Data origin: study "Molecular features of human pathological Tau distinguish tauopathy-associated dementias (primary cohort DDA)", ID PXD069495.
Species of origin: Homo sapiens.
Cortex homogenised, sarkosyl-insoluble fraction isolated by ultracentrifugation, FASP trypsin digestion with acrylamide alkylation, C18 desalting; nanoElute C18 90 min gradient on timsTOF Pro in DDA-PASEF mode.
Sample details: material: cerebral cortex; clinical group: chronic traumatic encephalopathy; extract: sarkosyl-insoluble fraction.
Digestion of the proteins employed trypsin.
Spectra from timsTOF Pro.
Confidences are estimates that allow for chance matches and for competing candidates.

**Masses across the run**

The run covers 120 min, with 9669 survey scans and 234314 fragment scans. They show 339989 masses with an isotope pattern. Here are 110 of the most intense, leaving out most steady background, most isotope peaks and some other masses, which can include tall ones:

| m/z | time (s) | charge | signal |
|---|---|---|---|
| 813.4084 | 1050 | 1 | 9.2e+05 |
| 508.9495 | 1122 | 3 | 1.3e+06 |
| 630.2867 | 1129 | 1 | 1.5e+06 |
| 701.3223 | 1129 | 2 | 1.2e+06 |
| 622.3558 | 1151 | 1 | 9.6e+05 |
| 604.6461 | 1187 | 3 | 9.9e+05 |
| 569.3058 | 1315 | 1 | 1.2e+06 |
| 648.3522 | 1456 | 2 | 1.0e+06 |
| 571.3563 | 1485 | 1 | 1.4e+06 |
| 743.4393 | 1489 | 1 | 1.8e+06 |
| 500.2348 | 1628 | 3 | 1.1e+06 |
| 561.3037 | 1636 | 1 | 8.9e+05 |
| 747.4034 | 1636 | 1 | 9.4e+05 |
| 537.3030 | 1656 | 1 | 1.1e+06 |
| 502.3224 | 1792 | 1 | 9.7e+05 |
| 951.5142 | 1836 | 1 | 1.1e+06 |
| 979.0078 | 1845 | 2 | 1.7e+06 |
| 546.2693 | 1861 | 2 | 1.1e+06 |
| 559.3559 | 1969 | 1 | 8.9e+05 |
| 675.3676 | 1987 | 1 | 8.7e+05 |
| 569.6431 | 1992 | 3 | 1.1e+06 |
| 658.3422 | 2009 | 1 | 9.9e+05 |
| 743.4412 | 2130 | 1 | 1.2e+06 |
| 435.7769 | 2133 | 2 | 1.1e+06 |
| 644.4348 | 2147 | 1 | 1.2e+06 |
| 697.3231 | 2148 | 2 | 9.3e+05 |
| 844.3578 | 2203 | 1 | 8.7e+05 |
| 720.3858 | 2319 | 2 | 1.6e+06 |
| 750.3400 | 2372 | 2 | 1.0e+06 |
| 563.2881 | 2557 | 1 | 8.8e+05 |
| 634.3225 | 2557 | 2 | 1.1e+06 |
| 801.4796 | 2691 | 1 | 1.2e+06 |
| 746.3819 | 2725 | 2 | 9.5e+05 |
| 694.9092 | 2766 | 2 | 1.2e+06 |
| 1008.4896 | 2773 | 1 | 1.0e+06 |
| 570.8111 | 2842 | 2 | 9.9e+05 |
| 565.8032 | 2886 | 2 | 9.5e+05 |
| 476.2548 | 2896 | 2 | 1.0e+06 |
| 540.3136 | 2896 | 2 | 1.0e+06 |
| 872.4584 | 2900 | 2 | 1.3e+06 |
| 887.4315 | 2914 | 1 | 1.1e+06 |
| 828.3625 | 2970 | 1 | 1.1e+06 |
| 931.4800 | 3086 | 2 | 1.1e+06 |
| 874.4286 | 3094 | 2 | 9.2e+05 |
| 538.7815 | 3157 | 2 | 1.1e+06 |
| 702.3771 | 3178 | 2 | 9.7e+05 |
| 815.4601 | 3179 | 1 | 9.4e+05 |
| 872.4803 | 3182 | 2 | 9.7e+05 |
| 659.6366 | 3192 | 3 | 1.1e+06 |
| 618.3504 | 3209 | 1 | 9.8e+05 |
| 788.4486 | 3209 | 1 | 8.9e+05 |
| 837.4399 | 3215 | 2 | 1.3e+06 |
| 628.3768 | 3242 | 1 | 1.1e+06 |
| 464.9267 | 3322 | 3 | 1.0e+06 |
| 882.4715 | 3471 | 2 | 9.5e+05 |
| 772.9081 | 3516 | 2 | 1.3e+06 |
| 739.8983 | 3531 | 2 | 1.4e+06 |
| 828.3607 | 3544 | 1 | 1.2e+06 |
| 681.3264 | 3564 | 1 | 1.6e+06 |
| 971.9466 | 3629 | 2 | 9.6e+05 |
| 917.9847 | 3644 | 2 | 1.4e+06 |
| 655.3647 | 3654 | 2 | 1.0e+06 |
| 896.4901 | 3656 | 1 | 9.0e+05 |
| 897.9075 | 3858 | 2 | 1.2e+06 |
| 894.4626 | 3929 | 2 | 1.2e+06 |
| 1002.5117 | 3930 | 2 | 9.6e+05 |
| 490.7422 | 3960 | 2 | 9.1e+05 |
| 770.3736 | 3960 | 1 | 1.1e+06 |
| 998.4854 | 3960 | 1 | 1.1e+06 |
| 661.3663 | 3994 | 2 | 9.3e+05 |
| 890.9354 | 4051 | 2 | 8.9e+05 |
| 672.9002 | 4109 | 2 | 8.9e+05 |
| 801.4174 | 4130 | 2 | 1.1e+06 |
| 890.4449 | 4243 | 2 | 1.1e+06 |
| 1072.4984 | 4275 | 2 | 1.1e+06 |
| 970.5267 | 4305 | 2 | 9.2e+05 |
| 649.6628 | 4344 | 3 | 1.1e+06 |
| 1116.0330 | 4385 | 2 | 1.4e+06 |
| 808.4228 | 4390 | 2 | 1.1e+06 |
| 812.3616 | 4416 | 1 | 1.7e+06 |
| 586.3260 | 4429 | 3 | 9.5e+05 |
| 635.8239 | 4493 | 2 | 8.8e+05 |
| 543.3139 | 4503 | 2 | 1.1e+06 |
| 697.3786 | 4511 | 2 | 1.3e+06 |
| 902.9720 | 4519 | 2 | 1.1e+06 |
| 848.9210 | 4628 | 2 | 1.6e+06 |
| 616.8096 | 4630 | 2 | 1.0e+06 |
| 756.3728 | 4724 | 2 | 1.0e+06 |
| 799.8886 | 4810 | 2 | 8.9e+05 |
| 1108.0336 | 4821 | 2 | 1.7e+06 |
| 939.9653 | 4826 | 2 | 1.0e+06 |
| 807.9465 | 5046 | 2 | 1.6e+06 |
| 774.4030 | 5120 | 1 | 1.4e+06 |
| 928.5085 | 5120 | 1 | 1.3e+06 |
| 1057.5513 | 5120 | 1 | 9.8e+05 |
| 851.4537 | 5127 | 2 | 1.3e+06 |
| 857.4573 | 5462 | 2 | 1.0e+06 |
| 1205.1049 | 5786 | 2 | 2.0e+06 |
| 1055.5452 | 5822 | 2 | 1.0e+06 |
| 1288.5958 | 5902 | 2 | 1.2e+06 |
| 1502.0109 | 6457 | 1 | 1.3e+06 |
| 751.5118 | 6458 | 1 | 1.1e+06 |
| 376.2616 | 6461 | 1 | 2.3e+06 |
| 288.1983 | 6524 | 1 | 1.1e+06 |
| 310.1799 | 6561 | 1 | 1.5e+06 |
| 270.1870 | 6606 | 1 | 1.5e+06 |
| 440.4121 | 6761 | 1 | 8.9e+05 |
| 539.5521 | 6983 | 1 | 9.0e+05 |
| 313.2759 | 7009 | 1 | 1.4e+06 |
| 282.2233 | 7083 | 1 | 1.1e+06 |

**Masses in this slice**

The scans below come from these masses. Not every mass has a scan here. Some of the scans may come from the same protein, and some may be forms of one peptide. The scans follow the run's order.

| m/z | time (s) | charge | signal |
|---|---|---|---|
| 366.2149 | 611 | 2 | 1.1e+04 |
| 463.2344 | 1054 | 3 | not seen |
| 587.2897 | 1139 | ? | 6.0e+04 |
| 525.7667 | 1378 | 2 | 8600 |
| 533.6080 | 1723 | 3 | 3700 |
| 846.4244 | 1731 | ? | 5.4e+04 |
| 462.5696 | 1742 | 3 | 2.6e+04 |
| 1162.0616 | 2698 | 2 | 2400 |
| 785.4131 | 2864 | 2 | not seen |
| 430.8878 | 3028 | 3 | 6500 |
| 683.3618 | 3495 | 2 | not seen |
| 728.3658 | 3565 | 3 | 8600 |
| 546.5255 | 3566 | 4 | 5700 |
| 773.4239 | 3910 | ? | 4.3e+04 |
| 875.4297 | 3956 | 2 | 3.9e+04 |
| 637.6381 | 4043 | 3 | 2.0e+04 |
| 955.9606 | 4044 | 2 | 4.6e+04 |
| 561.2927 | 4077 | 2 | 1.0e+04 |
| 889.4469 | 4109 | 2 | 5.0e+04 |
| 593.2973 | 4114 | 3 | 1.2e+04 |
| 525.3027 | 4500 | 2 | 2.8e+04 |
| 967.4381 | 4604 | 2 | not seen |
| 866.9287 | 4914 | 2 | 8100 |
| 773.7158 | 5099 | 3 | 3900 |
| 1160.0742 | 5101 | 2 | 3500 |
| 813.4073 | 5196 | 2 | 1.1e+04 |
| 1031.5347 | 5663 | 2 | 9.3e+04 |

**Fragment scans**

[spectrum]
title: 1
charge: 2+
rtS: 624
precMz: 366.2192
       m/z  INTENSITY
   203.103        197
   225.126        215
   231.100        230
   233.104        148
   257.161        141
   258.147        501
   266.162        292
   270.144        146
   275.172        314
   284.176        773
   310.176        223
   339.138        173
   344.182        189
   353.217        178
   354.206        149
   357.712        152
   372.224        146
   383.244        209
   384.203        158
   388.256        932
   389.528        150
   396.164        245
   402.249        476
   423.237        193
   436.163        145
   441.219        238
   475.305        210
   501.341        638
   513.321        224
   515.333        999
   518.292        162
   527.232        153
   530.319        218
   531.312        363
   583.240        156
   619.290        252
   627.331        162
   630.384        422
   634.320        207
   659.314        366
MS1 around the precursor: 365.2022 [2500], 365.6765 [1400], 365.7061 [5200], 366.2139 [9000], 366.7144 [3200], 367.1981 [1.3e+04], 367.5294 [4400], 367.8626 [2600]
Candidate sequences: no confident match

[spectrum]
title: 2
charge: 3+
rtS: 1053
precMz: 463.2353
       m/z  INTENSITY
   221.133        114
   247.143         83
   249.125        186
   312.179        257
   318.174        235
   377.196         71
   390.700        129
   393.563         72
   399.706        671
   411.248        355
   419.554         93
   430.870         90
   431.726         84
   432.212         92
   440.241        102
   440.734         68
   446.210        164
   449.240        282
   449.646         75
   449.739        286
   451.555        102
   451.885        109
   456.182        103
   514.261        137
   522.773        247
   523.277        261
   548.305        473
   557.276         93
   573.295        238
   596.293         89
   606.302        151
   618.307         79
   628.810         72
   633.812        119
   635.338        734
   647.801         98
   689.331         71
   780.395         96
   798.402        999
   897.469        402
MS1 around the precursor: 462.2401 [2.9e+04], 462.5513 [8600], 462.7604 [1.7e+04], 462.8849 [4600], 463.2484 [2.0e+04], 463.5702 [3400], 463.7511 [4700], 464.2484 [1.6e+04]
Candidate sequences:
1. NQTFVYSHVHR, probability 99%
From: Regulating synaptic membrane exocytosis protein 1 (RIMS1, Q86UR5)
Annotation:
247.143 → int. FV
249.125 → int. TF
312.179 → y2
318.174 → y5^2
390.700 → y6-H2O^2
399.706 → y6^2
411.248 → y3
440.241 → y7-H2O^2
449.240 → y7^2
449.739 → y7^2 iso1
514.261 → y8-NH3^2
522.773 → y8^2
523.277 → y8^2 iso1
548.305 → y4
573.295 → y9^2
618.307 → y5-NH3
628.810 → y10-NH3^2
635.338 → y5
780.395 → y6-H2O
798.402 → y6
897.469 → y7

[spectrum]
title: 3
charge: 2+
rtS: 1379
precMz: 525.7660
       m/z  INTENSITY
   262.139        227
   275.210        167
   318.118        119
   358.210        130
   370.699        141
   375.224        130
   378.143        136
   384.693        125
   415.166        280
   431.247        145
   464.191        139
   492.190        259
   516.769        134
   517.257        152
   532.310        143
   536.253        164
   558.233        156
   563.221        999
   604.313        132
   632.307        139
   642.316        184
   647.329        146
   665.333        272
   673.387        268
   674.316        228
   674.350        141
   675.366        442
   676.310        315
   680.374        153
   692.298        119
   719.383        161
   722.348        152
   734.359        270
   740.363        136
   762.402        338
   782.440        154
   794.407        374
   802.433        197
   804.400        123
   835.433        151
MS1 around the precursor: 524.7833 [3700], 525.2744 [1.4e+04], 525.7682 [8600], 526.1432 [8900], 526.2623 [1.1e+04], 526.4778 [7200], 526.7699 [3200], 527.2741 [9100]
Candidate sequences:
1. (pyro)-QHENAILDK, probability 99%
From: Disheveled-associated activator of morphogenesis 2 (DAAM2, Q86T65)
Annotation:
262.139 → y2
375.224 → y3
378.143 → b3
464.191 → a4
492.190 → b4
516.769 → prec-H2O^2
517.257 → prec-NH3^2
563.221 → b5
673.387 → y6
676.310 → b6
802.433 → y7

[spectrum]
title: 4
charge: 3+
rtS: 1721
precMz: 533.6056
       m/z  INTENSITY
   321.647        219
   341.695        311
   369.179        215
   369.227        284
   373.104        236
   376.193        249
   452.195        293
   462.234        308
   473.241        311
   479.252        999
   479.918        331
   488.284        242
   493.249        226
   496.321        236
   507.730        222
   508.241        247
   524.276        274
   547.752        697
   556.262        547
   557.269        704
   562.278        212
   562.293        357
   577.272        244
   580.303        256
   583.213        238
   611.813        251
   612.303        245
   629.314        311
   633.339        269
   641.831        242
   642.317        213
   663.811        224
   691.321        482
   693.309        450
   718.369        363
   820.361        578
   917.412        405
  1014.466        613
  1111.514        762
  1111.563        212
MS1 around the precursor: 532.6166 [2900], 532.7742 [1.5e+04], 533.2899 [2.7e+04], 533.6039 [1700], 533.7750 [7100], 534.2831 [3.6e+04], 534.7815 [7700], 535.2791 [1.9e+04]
Candidate sequences:
1. YPVKPPPEEQQMR, probability 99%
From: Regulating synaptic membrane exocytosis protein 1 (RIMS1, Q86UR5)
Annotation:
341.695 → b6^2
479.252 → y12^3
488.284 → b4
507.730 → y8^2
547.752 → y9-NH3^2
556.262 → y9^2
562.278 → y4
691.321 → y5
718.369 → y12^2
820.361 → y6
917.412 → y7
1014.466 → y8
1111.514 → y9

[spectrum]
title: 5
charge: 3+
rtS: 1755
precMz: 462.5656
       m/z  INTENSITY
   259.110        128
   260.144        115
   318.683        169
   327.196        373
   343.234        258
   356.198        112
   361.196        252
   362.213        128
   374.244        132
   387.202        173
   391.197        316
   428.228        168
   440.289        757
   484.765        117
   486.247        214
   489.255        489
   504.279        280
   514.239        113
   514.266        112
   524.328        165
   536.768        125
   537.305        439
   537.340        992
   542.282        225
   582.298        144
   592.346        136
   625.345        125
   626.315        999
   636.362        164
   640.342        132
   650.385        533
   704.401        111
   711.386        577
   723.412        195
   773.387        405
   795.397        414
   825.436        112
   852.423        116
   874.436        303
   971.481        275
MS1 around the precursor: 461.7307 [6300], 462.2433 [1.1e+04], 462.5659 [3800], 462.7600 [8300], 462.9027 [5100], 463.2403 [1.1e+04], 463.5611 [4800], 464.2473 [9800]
Candidate sequences:
1. NQATPTFHQWR, probability 99%
From: Ena/VASP-like protein (EVL, Q9UI08)
Annotation:
361.196 → y2
387.202 → y5^2
486.247 → y7^2
489.255 → y3
514.239 → int. TFHQ
536.768 → y8^2
626.315 → y4
773.387 → y5
874.436 → y6
971.481 → y7

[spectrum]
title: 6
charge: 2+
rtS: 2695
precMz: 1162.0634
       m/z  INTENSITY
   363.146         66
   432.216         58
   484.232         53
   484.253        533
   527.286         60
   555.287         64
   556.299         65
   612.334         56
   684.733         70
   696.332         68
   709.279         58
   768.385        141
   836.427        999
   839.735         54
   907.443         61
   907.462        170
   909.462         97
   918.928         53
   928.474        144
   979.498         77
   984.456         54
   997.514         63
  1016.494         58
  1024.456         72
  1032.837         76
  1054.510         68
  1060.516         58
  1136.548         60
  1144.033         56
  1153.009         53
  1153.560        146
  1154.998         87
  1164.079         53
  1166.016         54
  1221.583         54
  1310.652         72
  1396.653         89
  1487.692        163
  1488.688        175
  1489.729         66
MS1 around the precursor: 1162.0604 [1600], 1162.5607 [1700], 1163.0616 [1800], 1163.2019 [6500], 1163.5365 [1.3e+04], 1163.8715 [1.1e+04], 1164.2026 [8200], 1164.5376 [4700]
Candidate sequences:
1. SQTPLSTAAASSQDAAPPSAPPDR, probability 90%
From: Regulating synaptic membrane exocytosis protein 1 (RIMS1, Q86UR5)
Annotation:
484.253 → y4
527.286 → b5
555.287 → y5
768.385 → b8-H2O
836.427 → y8
907.462 → y9
928.474 → b10
1054.510 → y22^2
1221.583 → y12
1487.692 → b16
1488.688 → b16 iso1

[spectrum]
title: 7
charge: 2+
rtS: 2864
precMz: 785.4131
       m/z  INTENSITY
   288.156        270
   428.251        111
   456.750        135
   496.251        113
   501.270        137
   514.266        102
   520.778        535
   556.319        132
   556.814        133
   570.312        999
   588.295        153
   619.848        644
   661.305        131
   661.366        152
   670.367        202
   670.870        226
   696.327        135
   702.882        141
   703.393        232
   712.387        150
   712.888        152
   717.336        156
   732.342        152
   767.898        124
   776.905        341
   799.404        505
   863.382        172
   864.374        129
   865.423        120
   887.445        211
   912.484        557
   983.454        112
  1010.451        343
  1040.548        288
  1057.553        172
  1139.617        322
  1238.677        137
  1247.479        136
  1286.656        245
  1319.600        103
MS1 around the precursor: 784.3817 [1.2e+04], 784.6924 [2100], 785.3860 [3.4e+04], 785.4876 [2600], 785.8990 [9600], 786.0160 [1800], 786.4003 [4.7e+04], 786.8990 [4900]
Candidate sequences: not identified

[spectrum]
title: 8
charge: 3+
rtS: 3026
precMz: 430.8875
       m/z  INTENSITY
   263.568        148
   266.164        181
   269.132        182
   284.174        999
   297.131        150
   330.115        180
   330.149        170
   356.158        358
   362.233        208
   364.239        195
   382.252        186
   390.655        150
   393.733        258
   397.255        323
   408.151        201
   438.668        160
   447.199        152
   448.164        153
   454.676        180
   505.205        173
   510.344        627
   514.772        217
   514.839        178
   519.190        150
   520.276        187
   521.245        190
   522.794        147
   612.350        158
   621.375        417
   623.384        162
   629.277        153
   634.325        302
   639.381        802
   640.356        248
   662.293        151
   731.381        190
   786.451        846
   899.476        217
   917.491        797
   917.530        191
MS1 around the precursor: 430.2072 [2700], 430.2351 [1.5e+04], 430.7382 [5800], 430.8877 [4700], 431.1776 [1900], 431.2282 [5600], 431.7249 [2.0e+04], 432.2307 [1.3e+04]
Candidate sequences:
1. SASQMFELIHK, probability 99%
From: Disheveled-associated activator of morphogenesis 2 (DAAM2, Q86T65)
Annotation:
284.174 → y2
356.158 → b4-H2O
393.733 → y6^2
397.255 → y3
505.205 → b5
510.344 → y4
514.772 → y8-NH3^2
521.245 → int. MFEL
621.375 → y5-H2O
639.381 → y5
786.451 → y6
899.476 → y7-H2O
917.491 → y7

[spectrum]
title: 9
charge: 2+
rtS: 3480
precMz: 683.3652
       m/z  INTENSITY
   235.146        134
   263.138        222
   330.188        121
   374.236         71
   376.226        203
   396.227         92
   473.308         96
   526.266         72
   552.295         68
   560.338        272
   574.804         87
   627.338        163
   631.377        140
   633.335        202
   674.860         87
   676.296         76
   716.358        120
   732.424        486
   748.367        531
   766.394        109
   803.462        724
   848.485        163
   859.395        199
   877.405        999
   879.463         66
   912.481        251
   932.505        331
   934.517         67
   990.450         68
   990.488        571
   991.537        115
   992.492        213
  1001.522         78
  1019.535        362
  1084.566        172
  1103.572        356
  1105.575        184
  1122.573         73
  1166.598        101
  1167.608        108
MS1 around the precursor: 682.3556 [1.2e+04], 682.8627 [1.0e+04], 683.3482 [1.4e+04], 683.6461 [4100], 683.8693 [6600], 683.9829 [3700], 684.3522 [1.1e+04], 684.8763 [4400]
Candidate sequences:
1. VYLLEN(deam)GAC(pam)IAK, probability 80%
2. VYLLEN(deam)GAC(pam)LAK, probability 5%
3. something unlisted, probability 15%
The I/L forms fit the peaks equally well.
From: Regulating synaptic membrane exocytosis protein 1 (RIMS1, Q86UR5) (or a close relative)
Annotation, taking the likeliest candidate:
235.146 → a2
263.138 → b2
376.226 → b3
552.295 → y10^2
633.335 → y6
748.367 → y7
859.395 → y8-H2O
877.405 → y8
990.488 → y9
1103.572 → y10

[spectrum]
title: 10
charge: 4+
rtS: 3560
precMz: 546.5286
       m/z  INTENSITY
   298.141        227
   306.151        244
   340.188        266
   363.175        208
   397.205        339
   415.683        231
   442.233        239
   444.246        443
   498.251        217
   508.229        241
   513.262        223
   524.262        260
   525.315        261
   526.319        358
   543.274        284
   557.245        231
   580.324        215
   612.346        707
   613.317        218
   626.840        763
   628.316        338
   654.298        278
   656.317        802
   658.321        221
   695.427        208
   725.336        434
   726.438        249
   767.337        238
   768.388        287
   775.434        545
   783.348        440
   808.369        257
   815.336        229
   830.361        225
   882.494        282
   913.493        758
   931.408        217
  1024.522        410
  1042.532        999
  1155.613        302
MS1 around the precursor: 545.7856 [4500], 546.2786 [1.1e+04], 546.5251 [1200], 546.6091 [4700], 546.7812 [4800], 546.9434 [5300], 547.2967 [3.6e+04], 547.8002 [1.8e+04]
Candidate sequences:
1. VAHSFNC(pam)TPIEGMLSHQLK, probability 90%
From: Proliferation-associated protein 2G4 (PA2G4, Q9UQ80)
Annotation:
340.188 → int. PIE
397.205 → int. PIEG
415.683 → b7^2
513.262 → y9-NH3^2
524.262 → b5-H2O
525.315 → y4
612.346 → y5
626.840 → y11^2
628.316 → a6
656.317 → b6
830.361 → b7
913.493 → y8
931.408 → b8
1024.522 → y9-H2O
1042.532 → y9
1155.613 → y10

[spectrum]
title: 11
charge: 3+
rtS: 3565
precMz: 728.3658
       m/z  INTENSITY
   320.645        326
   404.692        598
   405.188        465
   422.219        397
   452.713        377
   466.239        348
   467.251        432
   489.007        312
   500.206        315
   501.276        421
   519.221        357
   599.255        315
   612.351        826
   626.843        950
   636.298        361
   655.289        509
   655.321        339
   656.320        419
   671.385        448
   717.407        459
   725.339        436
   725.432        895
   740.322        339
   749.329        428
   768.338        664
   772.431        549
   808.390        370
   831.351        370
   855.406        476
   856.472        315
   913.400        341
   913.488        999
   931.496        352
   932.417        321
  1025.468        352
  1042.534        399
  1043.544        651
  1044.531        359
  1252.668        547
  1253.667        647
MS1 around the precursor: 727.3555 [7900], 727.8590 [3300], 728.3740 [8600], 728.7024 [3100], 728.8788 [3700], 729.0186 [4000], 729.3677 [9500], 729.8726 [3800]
The same neutral mass as scan 10, at another charge and at about the same time. Shared peaks include that scan's b6, y5, y8, y9 and y11^2.
Candidate sequences:
1. VAHSFNC(pam)TPIEGMLSHQLK, probability 90%
From: Proliferation-associated protein 2G4 (PA2G4, Q9UQ80)
Annotation:
466.239 → int. LSHQ
612.351 → y5
626.843 → y11^2
656.320 → b6
725.432 → y6
856.472 → y7
913.400 → b8-H2O
913.488 → y8
1042.534 → y9
1252.668 → y11
1253.667 → y11 iso1

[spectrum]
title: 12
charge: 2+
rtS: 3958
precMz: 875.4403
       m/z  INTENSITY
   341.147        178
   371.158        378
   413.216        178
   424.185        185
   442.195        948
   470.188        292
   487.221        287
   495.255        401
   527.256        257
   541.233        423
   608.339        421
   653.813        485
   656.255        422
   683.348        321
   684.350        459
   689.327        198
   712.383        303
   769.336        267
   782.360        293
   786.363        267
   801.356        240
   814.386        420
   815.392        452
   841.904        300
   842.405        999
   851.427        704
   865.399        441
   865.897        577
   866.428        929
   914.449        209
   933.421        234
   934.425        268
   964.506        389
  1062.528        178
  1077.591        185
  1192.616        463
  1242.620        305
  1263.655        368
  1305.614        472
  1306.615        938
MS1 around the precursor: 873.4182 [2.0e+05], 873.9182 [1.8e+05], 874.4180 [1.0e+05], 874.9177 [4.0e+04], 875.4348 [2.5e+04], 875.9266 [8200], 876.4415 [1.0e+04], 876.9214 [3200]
Candidate sequences:
1. QTEQADLINELYQGK, probability 99%
From: Ubiquitin carboxyl-terminal hydrolase 47 (USP47, Q96K76)
Annotation:
341.147 → b3-H2O
470.188 → b4-NH3
487.221 → b4
495.255 → y4
608.339 → y5
656.255 → b6-NH3
769.336 → b7-NH3
786.363 → b7
851.427 → y7
866.428 → prec-H2O^2
964.506 → y8
1077.591 → y9
1192.616 → y10
1263.655 → y11

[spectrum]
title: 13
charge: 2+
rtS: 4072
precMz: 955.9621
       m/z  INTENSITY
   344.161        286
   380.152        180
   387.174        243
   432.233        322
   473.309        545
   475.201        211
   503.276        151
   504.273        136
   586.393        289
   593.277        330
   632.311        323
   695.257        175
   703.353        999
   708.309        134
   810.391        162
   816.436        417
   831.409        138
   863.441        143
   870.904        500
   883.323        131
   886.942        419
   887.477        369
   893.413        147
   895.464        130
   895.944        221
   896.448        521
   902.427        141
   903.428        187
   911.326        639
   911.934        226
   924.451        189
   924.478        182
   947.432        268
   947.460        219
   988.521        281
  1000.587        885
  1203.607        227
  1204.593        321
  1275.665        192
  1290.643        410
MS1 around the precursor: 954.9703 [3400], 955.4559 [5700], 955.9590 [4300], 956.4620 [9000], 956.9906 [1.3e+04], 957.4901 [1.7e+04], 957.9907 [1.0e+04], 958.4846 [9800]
Candidate sequences:
1. SYEGEEDTPM(ox)GLLLGGVK, probability 90%
From: Ubiquitin carboxyl-terminal hydrolase 47 (USP47, Q96K76)
Annotation:
473.309 → y5
586.393 → y6
695.257 → b6
903.428 → y17-H2O^2
911.326 → b8
1000.587 → y10

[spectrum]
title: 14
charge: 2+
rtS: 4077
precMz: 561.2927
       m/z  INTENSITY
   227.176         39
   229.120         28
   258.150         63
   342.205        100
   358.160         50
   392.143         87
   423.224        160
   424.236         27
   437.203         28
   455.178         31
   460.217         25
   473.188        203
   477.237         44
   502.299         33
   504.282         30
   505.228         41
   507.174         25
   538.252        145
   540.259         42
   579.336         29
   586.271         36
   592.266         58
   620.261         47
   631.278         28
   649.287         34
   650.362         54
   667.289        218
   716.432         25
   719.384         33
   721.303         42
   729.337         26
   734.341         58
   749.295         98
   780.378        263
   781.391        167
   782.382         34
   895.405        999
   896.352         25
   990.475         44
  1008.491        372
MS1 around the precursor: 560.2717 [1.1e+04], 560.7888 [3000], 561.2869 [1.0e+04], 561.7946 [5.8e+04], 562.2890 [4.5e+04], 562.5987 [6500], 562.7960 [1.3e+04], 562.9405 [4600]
Candidate sequences:
1. ILDLEDFEK, probability 99%
From: Disheveled-associated activator of morphogenesis 2 (DAAM2, Q86T65)
Annotation:
227.176 → b2
229.120 → int. LD
342.205 → b3
358.160 → int. DLE
392.143 → int. EDF
423.224 → y3
473.188 → int. DLED
505.228 → int. LEDF
538.252 → y4
649.287 → y5-H2O
667.289 → y5
780.378 → y6
895.405 → y7
990.475 → y8-H2O
1008.491 → y8

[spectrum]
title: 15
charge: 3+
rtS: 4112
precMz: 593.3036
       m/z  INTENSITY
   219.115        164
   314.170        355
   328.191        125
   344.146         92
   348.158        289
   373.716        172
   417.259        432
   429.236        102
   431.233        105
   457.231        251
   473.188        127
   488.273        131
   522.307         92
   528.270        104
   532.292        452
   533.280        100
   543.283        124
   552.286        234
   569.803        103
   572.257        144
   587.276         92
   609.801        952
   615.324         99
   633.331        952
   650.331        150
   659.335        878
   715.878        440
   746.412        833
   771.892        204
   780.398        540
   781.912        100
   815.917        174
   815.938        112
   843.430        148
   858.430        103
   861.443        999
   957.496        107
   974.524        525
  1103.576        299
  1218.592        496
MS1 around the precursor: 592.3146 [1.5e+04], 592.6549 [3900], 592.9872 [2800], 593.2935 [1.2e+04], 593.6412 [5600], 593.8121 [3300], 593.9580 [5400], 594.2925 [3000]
Candidate sequences:
1. FAELVDELDLTDKNR, probability 99%
From: Disheveled-associated activator of morphogenesis 2 (DAAM2, Q86T65)
Annotation:
219.115 → b2
314.170 → int. AEL
344.146 → int. VDE
348.158 → b3
373.716 → y6^2
417.259 → y3
431.233 → y7^2
457.231 → int. ELVD
473.188 → int. DELD
532.292 → y4
543.283 → y9-H2O^2
552.286 → y9^2
609.801 → y10^2
615.324 → y5-H2O
633.331 → y5
650.331 → y11-H2O^2
659.335 → y11^2
715.878 → y12^2
746.412 → y6
771.892 → y13-NH3^2
780.398 → y13^2
815.917 → y14^2
843.430 → y7-H2O
861.443 → y7
957.496 → y8-NH3
974.524 → y8
1103.576 → y9
1218.592 → y10

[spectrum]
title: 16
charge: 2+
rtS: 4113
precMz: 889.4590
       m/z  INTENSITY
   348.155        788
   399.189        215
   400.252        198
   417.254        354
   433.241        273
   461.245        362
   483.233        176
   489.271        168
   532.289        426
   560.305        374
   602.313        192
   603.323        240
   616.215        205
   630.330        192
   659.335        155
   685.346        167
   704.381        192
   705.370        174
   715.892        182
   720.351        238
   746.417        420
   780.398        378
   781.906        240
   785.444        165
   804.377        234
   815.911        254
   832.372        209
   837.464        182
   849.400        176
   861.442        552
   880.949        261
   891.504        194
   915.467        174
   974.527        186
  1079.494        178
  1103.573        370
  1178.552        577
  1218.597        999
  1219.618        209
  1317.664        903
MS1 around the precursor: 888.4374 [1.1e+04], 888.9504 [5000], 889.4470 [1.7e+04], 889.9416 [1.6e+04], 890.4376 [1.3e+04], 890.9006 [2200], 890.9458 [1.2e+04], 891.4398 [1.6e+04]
Same neutral mass as scan 15, in a different charge state and at about the same time. Shared peaks include scan 15's y6, y7, y8, y9, y10, y11^2, y13^2 and y14^2.
Candidate sequences:
1. FAELVDELDLTDKNR, probability 99%
From: Disheveled-associated activator of morphogenesis 2 (DAAM2, Q86T65)
Annotation:
348.155 → b3
417.254 → y3
433.241 → a4
461.245 → b4
532.289 → y4
560.305 → b5
659.335 → y11^2
746.417 → y6
780.398 → y13^2
804.377 → b7
815.911 → y14^2
861.442 → y7
974.527 → y8
1103.573 → y9
1218.597 → y10
1317.664 → y11

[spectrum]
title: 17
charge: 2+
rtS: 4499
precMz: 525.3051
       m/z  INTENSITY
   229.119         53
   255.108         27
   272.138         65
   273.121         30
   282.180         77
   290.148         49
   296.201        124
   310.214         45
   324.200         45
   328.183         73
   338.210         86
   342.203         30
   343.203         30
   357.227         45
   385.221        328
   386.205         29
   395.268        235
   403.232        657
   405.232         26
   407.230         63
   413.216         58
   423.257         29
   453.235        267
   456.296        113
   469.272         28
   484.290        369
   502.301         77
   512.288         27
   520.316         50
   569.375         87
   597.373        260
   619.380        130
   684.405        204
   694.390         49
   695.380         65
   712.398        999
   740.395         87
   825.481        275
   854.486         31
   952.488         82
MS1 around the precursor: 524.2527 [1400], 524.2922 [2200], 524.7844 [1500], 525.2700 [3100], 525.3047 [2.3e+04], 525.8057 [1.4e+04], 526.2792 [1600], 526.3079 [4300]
Candidate sequences: unassigned

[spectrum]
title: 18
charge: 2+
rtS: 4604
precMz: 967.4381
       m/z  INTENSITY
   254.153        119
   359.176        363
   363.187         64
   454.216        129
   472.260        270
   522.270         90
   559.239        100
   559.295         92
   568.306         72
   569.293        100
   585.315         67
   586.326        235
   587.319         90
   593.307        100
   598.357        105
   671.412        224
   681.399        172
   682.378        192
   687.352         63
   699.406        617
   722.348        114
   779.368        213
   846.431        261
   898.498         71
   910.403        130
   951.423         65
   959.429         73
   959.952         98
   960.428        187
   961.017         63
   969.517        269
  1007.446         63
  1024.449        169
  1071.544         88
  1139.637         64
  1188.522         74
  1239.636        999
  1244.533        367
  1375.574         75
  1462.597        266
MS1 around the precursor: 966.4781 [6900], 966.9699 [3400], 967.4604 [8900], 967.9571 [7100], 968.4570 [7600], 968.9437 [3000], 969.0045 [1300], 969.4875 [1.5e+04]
Candidate sequences:
1. AC(pam)LISMGYNMGEAEFAR, probability 99%
From: Isoform 3 of Alpha-actinin-1 (ACTN1, P12814-3) (or a close relative)
Annotation:
359.176 → b3
472.260 → b4
522.270 → y4
559.295 → b5
593.307 → y5
722.348 → y6
779.368 → y7
910.403 → b8
1007.446 → b9-NH3
1024.449 → b9
1244.533 → y11
1375.574 → y12
1462.597 → y13

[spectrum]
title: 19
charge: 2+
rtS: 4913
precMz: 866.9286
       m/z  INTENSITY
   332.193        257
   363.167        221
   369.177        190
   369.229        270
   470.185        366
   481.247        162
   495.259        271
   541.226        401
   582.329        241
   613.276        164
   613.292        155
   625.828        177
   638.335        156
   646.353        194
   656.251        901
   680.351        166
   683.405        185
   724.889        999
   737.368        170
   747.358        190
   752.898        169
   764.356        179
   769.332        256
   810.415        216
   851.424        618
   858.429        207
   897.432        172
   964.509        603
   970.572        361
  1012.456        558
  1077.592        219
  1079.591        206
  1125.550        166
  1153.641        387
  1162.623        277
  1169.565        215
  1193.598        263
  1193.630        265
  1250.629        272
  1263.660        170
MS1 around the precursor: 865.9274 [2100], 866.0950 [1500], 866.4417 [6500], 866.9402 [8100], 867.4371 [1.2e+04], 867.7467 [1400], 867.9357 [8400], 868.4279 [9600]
Against scan 12, this peptide measures about 17.02 Da lighter. Shared peaks include scan 12's y4, y7, y8, y9 and y11. Shifted by that mass: scan 12's b4 to 470.185, b7 to 769.332.
Candidate sequences:
1. (pyro)-QTEQADLINELYQGK, probability 99%
From: Ubiquitin carboxyl-terminal hydrolase 47 (USP47, Q96K76)
Annotation:
332.193 → y3
470.185 → b4
495.259 → y4
541.226 → b5
656.251 → b6
769.332 → b7
851.424 → y7
964.509 → y8
1077.592 → y9
1263.660 → y11

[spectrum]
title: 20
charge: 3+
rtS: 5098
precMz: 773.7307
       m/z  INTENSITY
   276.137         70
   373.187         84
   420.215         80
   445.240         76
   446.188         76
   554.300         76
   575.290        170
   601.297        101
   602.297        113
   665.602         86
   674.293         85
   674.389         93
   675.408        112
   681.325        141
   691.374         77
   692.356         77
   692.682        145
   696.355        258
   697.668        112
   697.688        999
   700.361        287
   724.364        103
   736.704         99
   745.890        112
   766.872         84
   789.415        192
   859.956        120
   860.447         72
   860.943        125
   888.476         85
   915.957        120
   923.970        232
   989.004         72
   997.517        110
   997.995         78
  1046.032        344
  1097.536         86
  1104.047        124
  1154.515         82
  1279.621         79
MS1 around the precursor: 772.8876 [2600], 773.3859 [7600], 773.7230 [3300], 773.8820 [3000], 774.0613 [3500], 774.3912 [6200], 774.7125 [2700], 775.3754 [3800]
Candidate sequences:
1. LDPFQEVVLESSSVDELREK, probability 99%
From: Ubiquitin carboxyl-terminal hydrolase 47 (USP47, Q96K76)
Annotation:
373.187 → int. PFQ
575.290 → y10^2
601.297 → b5
674.389 → y5
696.355 → y12^2
697.688 → y18^3
745.890 → y13^2
789.415 → y6
859.956 → y15^2
888.476 → y7
923.970 → y16^2
989.004 → y17-NH3^2
997.517 → y17^2
1046.032 → y18^2

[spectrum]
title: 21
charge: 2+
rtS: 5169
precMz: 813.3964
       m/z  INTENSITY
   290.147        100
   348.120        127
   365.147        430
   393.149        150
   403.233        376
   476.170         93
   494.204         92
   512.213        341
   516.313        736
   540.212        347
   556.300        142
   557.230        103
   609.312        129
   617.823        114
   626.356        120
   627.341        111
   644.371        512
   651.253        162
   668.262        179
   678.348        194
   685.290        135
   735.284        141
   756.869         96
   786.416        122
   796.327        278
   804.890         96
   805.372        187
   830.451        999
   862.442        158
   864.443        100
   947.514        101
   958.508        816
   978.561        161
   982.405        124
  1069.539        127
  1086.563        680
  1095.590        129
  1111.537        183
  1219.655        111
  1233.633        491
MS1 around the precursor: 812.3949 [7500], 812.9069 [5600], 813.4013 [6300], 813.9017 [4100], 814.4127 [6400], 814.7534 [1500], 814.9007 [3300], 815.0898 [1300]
Candidate sequences:
1. N(deam)GGYFQQWQLLDR, probability 98%
From: Disheveled-associated activator of morphogenesis 2 (DAAM2, Q86T65)
Annotation:
290.147 → y2
403.233 → y3
512.213 → a5
516.313 → y4
540.212 → b5
626.356 → y5-H2O
627.341 → y5-NH3
644.371 → y5
668.262 → b6
796.327 → b7
830.451 → y6
958.508 → y7
982.405 → b8
1069.539 → y8-NH3
1086.563 → y8
1233.633 → y9

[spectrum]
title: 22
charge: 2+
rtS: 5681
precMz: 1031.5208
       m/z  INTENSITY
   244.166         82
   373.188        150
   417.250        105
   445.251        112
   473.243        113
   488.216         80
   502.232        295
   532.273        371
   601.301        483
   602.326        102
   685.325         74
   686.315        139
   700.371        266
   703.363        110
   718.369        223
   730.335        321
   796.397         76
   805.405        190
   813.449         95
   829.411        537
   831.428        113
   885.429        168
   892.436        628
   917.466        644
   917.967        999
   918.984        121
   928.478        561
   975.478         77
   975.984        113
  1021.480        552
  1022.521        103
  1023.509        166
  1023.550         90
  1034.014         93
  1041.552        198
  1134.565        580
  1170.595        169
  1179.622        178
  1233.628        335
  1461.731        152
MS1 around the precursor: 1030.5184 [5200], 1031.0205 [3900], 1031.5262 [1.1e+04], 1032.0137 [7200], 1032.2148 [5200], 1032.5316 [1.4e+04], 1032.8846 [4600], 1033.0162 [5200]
Compared with scan 20, the neutral mass is about 257.14 Da lighter. The peaks in common include that scan's b5. Shifted by that mass, divided by the ion's charge: that scan's y5 to 417.250 (y3 here), y6 to 532.273 (y4 here), y18^2 to 917.466 (y16^2 here).
Candidate sequences:
1. LDPFQEVVLESSSVDELR, probability 99%
From: Ubiquitin carboxyl-terminal hydrolase 47 (USP47, Q96K76)
Annotation:
373.188 → int. PFQ
417.250 → y3
473.243 → b4
488.216 → int. DPFQ
502.232 → y9-H2O^2
532.273 → y4
601.301 → b5
700.371 → y6-H2O
718.369 → y6
730.335 → b6
805.405 → y7
829.411 → b7
892.436 → y8
917.466 → y16^2
917.967 → y16^2 iso1
928.478 → b8
1021.480 → y9
1022.521 → prec-H2O^2
1023.550 → b9-H2O
1041.552 → b9
1134.565 → y10
1170.595 → b10
1233.628 → y11
1461.731 → y13

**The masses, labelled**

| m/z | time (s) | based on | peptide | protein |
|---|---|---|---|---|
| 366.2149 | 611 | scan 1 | unassigned | - |
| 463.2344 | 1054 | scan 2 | NQTFVYSHVHR | RIMS1 |
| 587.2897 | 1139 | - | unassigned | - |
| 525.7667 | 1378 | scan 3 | (pyro)-QHENAILDK | DAAM2 |
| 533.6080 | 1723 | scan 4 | YPVKPPPEEQQMR | RIMS1 |
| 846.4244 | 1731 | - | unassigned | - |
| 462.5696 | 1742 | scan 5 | NQATPTFHQWR | EVL |
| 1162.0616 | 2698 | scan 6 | SQTPLSTAAASSQDAAPPSAPPDR | RIMS1 |
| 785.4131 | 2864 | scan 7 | unassigned | - |
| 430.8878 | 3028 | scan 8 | SASQMFELIHK | DAAM2 |
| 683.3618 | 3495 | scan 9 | VYLLEN(deam)GAC(pam)IAK (I or L uncertain) | RIMS1 (or a close relative) |
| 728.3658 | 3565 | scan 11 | VAHSFNC(pam)TPIEGMLSHQLK | PA2G4 |
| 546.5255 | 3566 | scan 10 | VAHSFNC(pam)TPIEGMLSHQLK | PA2G4 |
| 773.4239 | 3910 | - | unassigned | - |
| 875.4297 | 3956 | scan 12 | QTEQADLINELYQGK | USP47 |
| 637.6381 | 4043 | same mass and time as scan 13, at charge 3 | SYEGEEDTPM(ox)GLLLGGVK | USP47 |
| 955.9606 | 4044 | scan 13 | SYEGEEDTPM(ox)GLLLGGVK | USP47 |
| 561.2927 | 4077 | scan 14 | ILDLEDFEK | DAAM2 |
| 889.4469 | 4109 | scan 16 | FAELVDELDLTDKNR | DAAM2 |
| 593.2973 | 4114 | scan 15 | FAELVDELDLTDKNR | DAAM2 |
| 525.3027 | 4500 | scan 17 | unassigned | - |
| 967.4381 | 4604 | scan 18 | AC(pam)LISMGYNMGEAEFAR | ACTN1 (or a close relative) |
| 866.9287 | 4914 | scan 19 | (pyro)-QTEQADLINELYQGK | USP47 |
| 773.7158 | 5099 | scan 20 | LDPFQEVVLESSSVDELREK | USP47 |
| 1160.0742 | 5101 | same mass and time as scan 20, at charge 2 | LDPFQEVVLESSSVDELREK | USP47 |
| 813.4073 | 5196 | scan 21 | N(deam)GGYFQQWQLLDR | DAAM2 |
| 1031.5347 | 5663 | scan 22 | LDPFQEVVLESSSVDELR | USP47 |

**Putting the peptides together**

- Scans 2, 4, 6 and 9: 4 peptides of Regulating synaptic membrane exocytosis protein 1 (RIMS1, Q86UR5). These scans cover residues 218-241, 364-376, 810-820 and 1579-1590 of its 1692 residues. 1 of the peptides could also come from a close relative.
- Scans 3, 8, 14, 15, 16 and 21: 5 peptides of Disheveled-associated activator of morphogenesis 2 (DAAM2, Q86T65). These scans cover residues 52-66, 318-326, 355-365, 391-403 and 634-642 of its 1068 residues.
- Scans 12, 13, 19, 20 and 22: 4 peptides of Ubiquitin carboxyl-terminal hydrolase 47 (USP47, Q96K76). These scans cover residues 290-304, 671-688 and 1239-1258 of its 1375 residues.